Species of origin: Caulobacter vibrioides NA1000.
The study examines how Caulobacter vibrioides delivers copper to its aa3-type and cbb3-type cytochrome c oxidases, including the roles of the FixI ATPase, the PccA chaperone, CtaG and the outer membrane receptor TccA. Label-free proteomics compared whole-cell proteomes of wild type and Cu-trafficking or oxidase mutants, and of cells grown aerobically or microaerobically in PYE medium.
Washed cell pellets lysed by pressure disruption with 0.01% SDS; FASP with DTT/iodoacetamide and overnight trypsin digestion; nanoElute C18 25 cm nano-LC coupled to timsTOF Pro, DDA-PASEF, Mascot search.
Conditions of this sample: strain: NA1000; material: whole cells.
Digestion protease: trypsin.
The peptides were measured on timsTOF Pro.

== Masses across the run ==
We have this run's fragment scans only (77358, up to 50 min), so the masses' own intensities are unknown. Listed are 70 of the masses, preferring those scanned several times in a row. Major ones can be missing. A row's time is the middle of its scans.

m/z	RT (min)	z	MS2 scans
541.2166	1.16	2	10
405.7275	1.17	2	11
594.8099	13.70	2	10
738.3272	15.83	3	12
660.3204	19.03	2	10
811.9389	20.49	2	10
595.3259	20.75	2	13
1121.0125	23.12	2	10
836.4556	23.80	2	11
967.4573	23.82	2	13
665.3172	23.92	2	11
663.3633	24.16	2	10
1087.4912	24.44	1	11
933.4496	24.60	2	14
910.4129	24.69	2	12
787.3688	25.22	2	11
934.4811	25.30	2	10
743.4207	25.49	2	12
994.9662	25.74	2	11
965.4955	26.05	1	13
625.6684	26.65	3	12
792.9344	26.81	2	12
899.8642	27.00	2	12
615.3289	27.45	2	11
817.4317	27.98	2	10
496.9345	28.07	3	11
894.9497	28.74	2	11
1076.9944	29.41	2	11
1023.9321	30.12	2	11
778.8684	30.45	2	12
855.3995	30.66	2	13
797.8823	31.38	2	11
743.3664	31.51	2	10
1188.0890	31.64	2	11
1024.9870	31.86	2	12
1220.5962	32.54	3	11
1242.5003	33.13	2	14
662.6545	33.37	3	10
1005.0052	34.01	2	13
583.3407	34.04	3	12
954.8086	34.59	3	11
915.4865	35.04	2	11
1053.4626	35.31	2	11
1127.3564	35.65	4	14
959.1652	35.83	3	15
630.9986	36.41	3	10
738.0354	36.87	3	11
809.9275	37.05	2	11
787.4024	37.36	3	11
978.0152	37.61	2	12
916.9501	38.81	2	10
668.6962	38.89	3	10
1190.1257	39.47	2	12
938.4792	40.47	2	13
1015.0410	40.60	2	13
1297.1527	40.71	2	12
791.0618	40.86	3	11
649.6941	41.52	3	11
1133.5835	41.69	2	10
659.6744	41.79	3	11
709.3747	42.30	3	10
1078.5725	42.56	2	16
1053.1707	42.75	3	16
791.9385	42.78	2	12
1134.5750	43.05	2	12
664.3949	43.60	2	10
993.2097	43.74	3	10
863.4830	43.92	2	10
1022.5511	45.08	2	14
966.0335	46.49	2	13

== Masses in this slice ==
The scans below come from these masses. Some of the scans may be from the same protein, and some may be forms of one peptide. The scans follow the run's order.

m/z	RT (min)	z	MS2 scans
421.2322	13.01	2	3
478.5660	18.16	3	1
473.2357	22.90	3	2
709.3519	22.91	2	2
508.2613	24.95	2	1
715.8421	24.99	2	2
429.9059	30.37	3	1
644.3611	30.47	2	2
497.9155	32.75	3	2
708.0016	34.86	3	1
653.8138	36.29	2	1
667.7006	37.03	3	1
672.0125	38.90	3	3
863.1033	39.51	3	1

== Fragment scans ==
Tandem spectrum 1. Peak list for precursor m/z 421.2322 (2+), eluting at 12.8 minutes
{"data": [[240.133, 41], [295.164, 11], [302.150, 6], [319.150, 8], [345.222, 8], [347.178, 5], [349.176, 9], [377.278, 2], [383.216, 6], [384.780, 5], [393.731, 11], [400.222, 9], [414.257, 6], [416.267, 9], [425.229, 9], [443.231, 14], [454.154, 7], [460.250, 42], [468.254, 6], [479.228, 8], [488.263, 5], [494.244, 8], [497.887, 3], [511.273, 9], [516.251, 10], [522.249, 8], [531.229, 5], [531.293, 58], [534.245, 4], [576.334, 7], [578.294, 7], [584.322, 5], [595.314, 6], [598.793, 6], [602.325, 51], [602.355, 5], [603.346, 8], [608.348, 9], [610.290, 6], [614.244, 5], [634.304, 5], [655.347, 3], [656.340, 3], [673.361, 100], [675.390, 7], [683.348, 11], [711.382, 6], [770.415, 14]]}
Possible peptides:
#1 APAAAPSTR [99%]
From: Conserved hypothetical cytosolic protein (CCNA_00380, A0A0H3C5R2)
Fragment matches:
- y4, 460.250
- y5, 531.293
- y6, 602.325
- y7, 673.361
- y8, 770.415
- b3, 240.133
- y7-H2O, 655.347
- y7-NH3, 656.340

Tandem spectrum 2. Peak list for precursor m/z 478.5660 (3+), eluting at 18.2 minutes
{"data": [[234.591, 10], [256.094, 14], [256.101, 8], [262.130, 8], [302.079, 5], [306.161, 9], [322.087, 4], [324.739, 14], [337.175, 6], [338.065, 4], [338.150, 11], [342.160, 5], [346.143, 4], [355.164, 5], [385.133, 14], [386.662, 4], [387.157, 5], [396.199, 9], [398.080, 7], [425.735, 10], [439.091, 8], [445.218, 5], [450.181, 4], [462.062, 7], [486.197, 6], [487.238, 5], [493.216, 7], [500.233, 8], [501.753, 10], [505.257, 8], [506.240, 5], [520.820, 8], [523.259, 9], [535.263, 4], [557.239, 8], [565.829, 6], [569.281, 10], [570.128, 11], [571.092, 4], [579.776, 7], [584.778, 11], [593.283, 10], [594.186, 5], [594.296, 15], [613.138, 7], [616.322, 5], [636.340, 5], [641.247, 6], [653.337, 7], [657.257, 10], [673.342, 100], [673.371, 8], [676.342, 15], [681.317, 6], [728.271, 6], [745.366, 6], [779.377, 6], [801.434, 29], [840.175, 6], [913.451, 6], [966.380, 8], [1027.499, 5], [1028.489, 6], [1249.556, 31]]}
Possible peptides:
#1 AIGM[+15.9949]DEKPAQAMR [99%]
From: Phosphate acyltransferase (plsX, Q9A8I5)
Fragment matches:
- y2, 306.161
- y4, 505.257
- y6, 673.342
- y6++, 337.175
- y7, 801.434
- y9++, 523.259
- y11, 1249.556
- y8-NH3, 913.451
- y9-H2O, 1027.499
- y9-NH3, 1028.489
- b5-H2O, 486.197

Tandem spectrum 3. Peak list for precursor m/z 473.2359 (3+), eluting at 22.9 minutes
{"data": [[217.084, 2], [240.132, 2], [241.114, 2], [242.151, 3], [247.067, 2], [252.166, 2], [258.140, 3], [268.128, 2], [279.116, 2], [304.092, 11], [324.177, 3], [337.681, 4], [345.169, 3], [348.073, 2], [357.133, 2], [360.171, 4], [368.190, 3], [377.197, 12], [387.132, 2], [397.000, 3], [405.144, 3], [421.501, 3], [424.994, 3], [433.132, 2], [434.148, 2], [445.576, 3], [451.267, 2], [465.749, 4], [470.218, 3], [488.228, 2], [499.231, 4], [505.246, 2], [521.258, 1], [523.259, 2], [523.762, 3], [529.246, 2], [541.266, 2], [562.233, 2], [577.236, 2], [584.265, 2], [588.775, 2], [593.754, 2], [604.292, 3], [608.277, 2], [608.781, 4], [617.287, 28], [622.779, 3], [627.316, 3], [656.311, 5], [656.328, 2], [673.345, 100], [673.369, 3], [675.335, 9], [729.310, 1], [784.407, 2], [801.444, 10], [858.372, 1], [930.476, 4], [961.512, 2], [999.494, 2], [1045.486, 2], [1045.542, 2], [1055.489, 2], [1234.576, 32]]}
Relative to scan 2, the neutral mass is about 15.99 Da lighter. Shared peaks include that scan's y4, y6, y7 and y9++.
Possible peptides:
#1 AIGMDEKPAQAMR [99%]
From: Phosphate acyltransferase (plsX, Q9A8I5)
Fragment matches:
- y3, 377.197
- y4, 505.246
- y6, 673.345
- y7, 801.444
- y8, 930.476
- y8++, 465.749
- y9++, 523.259
- y10++, 588.775
- y11++, 617.287
- b3, 242.151
- b10++, 521.258
- y3-NH3, 360.171
- y4-NH3, 488.228
- y6-NH3, 656.311
- y7-NH3, 784.407
- y11-H2O++, 608.277
- y11-NH3++, 608.781
- internal-PAQAM, 499.231

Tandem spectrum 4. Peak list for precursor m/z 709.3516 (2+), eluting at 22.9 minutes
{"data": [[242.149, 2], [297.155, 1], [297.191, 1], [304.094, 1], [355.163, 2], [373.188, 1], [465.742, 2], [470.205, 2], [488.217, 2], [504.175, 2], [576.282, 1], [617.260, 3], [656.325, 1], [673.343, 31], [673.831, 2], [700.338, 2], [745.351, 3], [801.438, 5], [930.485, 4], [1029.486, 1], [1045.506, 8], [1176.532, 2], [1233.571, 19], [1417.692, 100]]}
Same neutral mass as scan 3, at another charge and at about the same time. The peaks in common include that scan's b3, y6, y7, y8 and y8++.
Possible peptides:
#1 AIGMDEKPAQAMR [99%]
From: Phosphate acyltransferase (plsX, Q9A8I5)
Fragment matches:
- y5, 576.282
- y6, 673.343
- y7, 801.438
- y8, 930.485
- y8++, 465.742
- y9, 1045.506
- y10, 1176.532
- y11, 1233.571
- y12++, 673.831
- b3, 242.149
- b4, 373.188
- b5, 488.217
- b6, 617.260
- b7, 745.351
- y6-NH3, 656.325
- b5-H2O, 470.205
- p-H2O++, 700.338
- p, 1417.692
- internal-PAQ, 297.155
- internal-KPA, 297.191
- internal-GMD, 304.094

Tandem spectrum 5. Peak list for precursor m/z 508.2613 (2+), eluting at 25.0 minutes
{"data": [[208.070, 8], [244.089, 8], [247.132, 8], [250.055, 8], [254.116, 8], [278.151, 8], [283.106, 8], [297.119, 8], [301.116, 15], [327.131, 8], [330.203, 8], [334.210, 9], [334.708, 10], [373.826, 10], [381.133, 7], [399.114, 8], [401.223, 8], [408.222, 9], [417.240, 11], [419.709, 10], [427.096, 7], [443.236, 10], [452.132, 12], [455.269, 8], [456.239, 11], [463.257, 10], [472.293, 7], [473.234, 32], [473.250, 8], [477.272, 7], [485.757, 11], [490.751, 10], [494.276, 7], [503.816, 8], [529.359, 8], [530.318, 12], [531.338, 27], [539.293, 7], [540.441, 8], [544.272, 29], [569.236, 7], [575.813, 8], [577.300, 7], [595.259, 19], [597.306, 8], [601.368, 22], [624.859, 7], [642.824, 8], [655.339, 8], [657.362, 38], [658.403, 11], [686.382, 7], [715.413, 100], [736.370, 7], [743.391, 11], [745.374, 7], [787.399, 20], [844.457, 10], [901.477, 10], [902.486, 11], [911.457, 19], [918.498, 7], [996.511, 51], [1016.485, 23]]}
Possible peptides:
#1 NGEGGALELR [99%]
From: Conserved hypothetical cytosolic protein (CCNA_00380, A0A0H3C5R2)
Fragment matches:
- y5, 601.368
- y7, 715.413
- y8, 844.457
- y9, 901.477
- b3, 301.116
- b3-H2O, 283.106
- y9 iso1, 902.486

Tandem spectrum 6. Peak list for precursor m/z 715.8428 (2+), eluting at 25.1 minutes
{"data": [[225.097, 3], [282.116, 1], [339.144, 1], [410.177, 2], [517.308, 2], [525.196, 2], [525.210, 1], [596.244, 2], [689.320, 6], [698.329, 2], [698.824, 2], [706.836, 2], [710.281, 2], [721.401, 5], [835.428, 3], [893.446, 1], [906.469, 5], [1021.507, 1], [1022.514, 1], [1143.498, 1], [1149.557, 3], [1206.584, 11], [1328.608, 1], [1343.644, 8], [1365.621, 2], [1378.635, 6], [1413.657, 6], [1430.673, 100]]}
Possible peptides:
#1 SHGGADANGFASAIR [99%]
From: Phosphate acyltransferase (plsX, Q9A8I5)
Fragment matches:
- y5, 517.308
- y7, 721.401
- y8, 835.428
- y9, 906.469
- y10, 1021.507
- y12, 1149.557
- y13, 1206.584
- y14, 1343.644
- b2, 225.097
- b3, 282.116
- b4, 339.144
- b5, 410.177
- b6, 525.210
- b7, 596.244
- b8, 710.281
- b13, 1143.498
- p-H2O++, 706.836
- p, 1430.673
- y10 iso1, 1022.514

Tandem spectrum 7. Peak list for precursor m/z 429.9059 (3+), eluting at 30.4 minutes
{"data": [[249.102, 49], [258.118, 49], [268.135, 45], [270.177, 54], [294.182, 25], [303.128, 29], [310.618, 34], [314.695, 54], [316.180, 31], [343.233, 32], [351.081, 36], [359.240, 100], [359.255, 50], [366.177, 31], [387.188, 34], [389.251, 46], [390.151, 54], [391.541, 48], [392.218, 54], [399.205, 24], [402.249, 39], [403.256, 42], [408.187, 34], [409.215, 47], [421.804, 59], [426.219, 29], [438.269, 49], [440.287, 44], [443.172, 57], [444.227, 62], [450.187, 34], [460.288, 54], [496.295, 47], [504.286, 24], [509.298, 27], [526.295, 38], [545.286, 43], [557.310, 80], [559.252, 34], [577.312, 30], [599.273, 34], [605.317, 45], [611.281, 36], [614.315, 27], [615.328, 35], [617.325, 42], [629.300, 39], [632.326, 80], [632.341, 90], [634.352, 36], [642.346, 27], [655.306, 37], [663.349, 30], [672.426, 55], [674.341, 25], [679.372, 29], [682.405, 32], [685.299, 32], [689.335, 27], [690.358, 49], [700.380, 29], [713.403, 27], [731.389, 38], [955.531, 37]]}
Possible peptides:
#1 WKEIVGDTLAR [99%]
From: Conserved hypothetical cytosolic protein (CCNA_00380, A0A0H3C5R2)
Fragment matches:
- y3, 359.240
- y4, 460.288
- y6, 632.341
- b3, 444.227
- b4, 557.310
- b6, 713.403
- y9-H2O, 955.531
- b3-H2O, 426.219

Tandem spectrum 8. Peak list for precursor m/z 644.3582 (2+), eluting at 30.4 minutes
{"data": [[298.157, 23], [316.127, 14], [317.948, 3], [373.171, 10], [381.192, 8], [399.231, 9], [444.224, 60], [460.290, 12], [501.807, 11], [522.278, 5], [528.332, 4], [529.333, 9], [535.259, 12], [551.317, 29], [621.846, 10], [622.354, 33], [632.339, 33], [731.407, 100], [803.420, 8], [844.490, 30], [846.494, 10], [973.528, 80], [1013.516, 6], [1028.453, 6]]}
Same neutral mass as scan 7, in a different charge state and at about the same time. Shared peaks include that scan's b3, y4 and y6.
Possible peptides:
#1 WKEIVGDTLAR [99%]
From: Conserved hypothetical cytosolic protein (CCNA_00380, A0A0H3C5R2)
Fragment matches:
- y4, 460.290
- y6, 632.339
- y7, 731.407
- y8, 844.490
- y9, 973.528
- y10++, 551.317
- b3, 444.224
- b2-NH3, 298.157
- internal-VGDT, 373.171

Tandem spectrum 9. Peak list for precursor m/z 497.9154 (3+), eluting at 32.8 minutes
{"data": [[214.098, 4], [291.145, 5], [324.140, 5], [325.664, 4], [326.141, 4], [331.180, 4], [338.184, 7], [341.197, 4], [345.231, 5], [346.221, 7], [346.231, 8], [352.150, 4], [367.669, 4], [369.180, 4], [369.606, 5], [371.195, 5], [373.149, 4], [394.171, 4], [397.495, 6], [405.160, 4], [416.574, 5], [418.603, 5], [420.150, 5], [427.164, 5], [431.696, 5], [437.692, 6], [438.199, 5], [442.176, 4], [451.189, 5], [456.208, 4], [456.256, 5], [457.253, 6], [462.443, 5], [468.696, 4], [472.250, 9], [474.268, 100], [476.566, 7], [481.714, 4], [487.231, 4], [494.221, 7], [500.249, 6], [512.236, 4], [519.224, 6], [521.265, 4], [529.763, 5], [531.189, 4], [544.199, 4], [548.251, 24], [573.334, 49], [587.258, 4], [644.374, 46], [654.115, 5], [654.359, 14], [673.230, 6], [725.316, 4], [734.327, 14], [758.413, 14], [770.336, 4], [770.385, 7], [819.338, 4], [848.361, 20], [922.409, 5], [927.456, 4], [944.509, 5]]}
Possible peptides:
#1 GKGSSMWNAVEAVR [90%]
From: Phosphate acyltransferase (plsX, Q9A8I5)
Fragment matches:
- y3, 345.231
- y4, 474.268
- y5, 573.334
- y6, 644.374
- y7, 758.413
- y8, 944.509
- b6, 548.251
- b7, 734.327
- b7++, 367.669
- b8, 848.361
- y4-H2O, 456.256
- y7-NH3++, 371.195
- y8-NH3, 927.456
- y9-NH3++, 529.763
- internal-SMW, 405.160

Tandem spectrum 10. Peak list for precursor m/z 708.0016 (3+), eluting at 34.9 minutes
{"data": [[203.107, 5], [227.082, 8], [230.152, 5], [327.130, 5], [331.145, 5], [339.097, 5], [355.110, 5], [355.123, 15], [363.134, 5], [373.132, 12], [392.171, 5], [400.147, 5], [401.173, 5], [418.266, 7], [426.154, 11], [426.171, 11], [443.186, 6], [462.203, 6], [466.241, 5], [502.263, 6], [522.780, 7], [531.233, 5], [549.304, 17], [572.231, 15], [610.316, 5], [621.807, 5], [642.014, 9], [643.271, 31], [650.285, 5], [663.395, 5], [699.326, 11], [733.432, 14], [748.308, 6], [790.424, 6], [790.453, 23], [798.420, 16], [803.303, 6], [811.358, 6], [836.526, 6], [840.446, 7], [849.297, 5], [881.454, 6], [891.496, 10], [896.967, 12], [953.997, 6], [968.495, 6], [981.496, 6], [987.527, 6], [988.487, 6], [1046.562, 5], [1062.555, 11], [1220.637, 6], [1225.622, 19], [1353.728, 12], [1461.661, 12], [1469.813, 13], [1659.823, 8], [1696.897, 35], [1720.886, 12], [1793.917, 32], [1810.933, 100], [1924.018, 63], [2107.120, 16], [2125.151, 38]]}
Possible peptides:
#1 ENEAQAC[+57.0215]VSAGNTGALMAISK [99%]
From: Phosphate acyltransferase (plsX, Q9A8I5)
Fragment matches:
- y4, 418.266
- y5, 549.304
- y7, 733.432
- y8, 790.453
- y9, 891.496
- y11, 1062.555
- y13, 1220.637
- b3, 373.132
- b5, 572.231
- b6, 643.271
- b7, 803.303
- y10-H2O, 987.527
- y11-H2O++, 522.780
- b3-H2O, 355.123
- b4-H2O, 426.154
- internal-AC[+57.0215]V, 331.145
- internal-NEAQ, 443.186
Another precursor seems to contribute: SLINTEIKPFTAQAYKDGK (3+, m/z 708.71): y5 610.316, y9 981.496, y11 1225.622, y15 1696.897, y16 1810.933, y17 1924.018

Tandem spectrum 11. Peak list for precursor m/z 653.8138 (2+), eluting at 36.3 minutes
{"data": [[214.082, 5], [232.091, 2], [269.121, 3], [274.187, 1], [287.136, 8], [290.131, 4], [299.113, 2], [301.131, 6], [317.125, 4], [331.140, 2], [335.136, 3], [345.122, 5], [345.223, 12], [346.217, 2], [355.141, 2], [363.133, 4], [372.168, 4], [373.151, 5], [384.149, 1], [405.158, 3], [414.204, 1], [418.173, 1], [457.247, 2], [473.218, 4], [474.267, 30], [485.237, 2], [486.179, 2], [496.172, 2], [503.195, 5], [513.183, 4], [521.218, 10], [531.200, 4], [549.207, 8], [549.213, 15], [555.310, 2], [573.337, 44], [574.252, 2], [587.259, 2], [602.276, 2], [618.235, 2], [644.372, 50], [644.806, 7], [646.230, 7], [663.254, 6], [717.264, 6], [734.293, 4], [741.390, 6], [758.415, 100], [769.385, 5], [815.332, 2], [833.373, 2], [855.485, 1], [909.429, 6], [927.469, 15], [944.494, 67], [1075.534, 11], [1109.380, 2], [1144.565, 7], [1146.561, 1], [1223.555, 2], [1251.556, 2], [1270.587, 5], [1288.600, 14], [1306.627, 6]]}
Compared with scan 9, this peptide measures about 185.11 Da lighter. Shared peaks include that scan's y3, y4, y5, y6, y7 and y8. Shifted by that mass: scan 9's b6 to 363.133 (b4 here), b7 to 549.213 (b5 here), b8 to 663.254 (b6 here).
Possible peptides:
#1 GSSMWNAVEAVR [99%]
From: Phosphate acyltransferase (plsX, Q9A8I5)
Fragment matches:
- y2, 274.187
- y3, 345.223
- y4, 474.267
- y5, 573.337
- y6, 644.372
- y7, 758.415
- y8, 944.494
- y9, 1075.534
- b3, 232.091
- b4, 363.133
- b5, 549.213
- b6, 663.254
- b7, 734.293
- y7-NH3, 741.390
- y8-NH3, 927.469
- y10-H2O, 1144.565
- b3-H2O, 214.082
- b4-H2O, 345.122
- b5-H2O, 531.200
- b6-NH3, 646.230
- b7-NH3, 717.264
- a4, 335.136
- a5, 521.218
- p-H2O++, 644.806
- p, 1306.627
- internal-WN, 301.131
- internal-WNA, 372.168
- internal-SMW, 405.158

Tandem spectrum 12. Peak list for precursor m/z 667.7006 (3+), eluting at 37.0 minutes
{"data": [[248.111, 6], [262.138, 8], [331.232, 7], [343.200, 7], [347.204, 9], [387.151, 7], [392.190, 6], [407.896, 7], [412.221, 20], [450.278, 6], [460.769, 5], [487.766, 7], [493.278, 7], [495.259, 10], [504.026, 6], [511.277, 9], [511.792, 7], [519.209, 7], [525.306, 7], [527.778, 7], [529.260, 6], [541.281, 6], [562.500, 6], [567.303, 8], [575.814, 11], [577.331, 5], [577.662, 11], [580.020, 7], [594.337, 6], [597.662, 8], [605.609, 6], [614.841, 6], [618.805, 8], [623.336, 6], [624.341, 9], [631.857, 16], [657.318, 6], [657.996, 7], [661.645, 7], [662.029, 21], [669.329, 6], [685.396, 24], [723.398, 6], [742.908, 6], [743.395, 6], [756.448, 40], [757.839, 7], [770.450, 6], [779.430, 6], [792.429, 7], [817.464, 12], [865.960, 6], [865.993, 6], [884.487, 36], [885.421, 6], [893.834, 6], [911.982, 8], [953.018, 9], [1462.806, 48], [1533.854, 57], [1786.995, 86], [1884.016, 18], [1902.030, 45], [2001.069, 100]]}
Possible peptides:
#1 VDGPVASLIQHQAPQITAR [99%]
From: Conserved hypothetical cytosolic protein (CCNA_00380, A0A0H3C5R2)
Fragment matches:
- y3, 347.204
- y6, 685.396
- y6++, 343.200
- y7, 756.448
- y8, 884.487
- y9++, 511.277
- y11++, 631.857
- y13, 1462.806
- y14, 1533.854
- y16+++, 577.331
- y17, 1786.995
- y18, 1902.030
- b12++, 623.336
- y13-NH3++, 723.398
- y18-H2O, 1884.016
- p-NH3+++, 662.029
- y16+++ iso1, 577.662

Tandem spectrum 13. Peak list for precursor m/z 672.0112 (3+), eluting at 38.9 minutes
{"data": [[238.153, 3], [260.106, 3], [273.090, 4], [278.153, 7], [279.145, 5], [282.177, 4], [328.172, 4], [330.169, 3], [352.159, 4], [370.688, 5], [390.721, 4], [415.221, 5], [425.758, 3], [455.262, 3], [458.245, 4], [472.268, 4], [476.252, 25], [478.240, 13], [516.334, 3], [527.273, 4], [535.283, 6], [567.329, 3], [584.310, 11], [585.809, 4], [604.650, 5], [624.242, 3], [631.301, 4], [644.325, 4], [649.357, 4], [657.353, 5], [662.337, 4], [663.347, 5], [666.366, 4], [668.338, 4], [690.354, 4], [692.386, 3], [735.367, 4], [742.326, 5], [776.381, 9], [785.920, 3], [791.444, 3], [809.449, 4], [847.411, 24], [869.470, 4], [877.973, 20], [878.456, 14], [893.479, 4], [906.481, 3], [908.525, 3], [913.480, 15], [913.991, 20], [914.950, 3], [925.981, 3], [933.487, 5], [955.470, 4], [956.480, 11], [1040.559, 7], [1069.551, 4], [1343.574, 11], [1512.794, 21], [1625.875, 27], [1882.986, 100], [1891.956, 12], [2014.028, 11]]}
Possible peptides:
#1 MGAELERPAIVANWPTMK [99%]
From: Phosphate acyltransferase (plsX, Q9A8I5)
Fragment matches:
- y2, 278.153
- y4, 476.252
- y5, 662.337
- y6, 776.381
- y7, 847.411
- y12++, 692.386
- y13, 1512.794
- y14, 1625.875
- y15++, 877.973
- y16++, 913.480
- y17, 1882.986
- b3, 260.106
- b9, 955.470
- b9++, 478.240
- b11++, 584.310
- y4-H2O, 458.245
- y5-H2O, 644.325
- y15-NH3++, 869.470
- y17-NH3++, 933.487
- b13-NH3++, 668.338
- p, 2014.028

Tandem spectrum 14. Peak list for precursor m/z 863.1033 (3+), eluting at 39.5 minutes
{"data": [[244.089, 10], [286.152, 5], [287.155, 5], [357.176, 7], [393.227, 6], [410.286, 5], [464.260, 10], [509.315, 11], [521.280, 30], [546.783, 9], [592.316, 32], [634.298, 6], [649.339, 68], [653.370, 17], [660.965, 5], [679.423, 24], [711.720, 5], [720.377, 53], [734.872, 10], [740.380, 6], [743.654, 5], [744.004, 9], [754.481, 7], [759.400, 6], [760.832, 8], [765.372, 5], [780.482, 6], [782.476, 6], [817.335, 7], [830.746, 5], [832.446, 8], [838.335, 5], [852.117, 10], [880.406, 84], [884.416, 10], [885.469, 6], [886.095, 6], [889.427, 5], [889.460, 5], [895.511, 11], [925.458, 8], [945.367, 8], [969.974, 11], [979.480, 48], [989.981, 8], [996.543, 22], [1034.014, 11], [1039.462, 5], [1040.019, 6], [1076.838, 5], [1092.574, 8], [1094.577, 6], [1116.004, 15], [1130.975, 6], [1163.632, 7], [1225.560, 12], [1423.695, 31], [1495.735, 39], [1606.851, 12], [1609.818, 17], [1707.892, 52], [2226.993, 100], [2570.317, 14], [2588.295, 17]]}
Possible peptides:
#1 RAPLAGLTDTPTDDALVC[+57.0215]AGAGAAFR [99%]
From: Arginine N-succinyltransferase, beta chain (CCNA_00617, A0A0H3C7E0)
Fragment matches:
- y3, 393.227
- y4, 464.260
- y5, 521.280
- y6, 592.316
- y7, 649.339
- y8, 720.377
- y9, 880.406
- y10, 979.480
- y11, 1092.574
- y11++, 546.783
- b5, 509.315
- b7, 679.423
- b8, 780.482
- b9, 895.511
- b10, 996.543
- b15, 1495.735
- b17, 1707.892
- b19++, 969.974
- b21++, 1034.014
- b18-H2O++, 925.458
- b20-NH3++, 989.981

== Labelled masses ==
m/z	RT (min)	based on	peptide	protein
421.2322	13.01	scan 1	APAAAPSTR	Conserved hypothetical cytosolic protein (A0A0H3C5R2)
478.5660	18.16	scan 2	AIGM[+15.9949]DEKPAQAMR	plsX
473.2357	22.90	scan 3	AIGMDEKPAQAMR	plsX
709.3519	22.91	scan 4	AIGMDEKPAQAMR	plsX
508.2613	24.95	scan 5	NGEGGALELR	Conserved hypothetical cytosolic protein (A0A0H3C5R2)
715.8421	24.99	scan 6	SHGGADANGFASAIR	plsX
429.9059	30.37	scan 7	WKEIVGDTLAR	Conserved hypothetical cytosolic protein (A0A0H3C5R2)
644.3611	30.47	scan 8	WKEIVGDTLAR	Conserved hypothetical cytosolic protein (A0A0H3C5R2)
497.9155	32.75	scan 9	GKGSSMWNAVEAVR	plsX
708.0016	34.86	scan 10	ENEAQAC[+57.0215]VSAGNTGALMAISK	plsX
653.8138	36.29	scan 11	GSSMWNAVEAVR	plsX
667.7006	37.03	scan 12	VDGPVASLIQHQAPQITAR	Conserved hypothetical cytosolic protein (A0A0H3C5R2)
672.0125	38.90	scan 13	MGAELERPAIVANWPTMK	plsX
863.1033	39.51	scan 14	RAPLAGLTDTPTDDALVC[+57.0215]AGAGAAFR	Arginine N-succinyltransferase, beta chain (A0A0H3C7E0)

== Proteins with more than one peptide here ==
- Scans 1, 5, 7, 8 and 12: 4 peptides of Conserved hypothetical cytosolic protein (CCNA_00380, A0A0H3C5R2). These scans cover residues 56-66, 78-106 and 128-136 of its 179 residues.
- Scans 2, 3, 4, 6, 9, 10, 11 and 13: 6 peptides of Phosphate acyltransferase (plsX, Q9A8I5). These scans cover residues 68-80, 82-116, 121-138 and 301-315 of its 360 residues.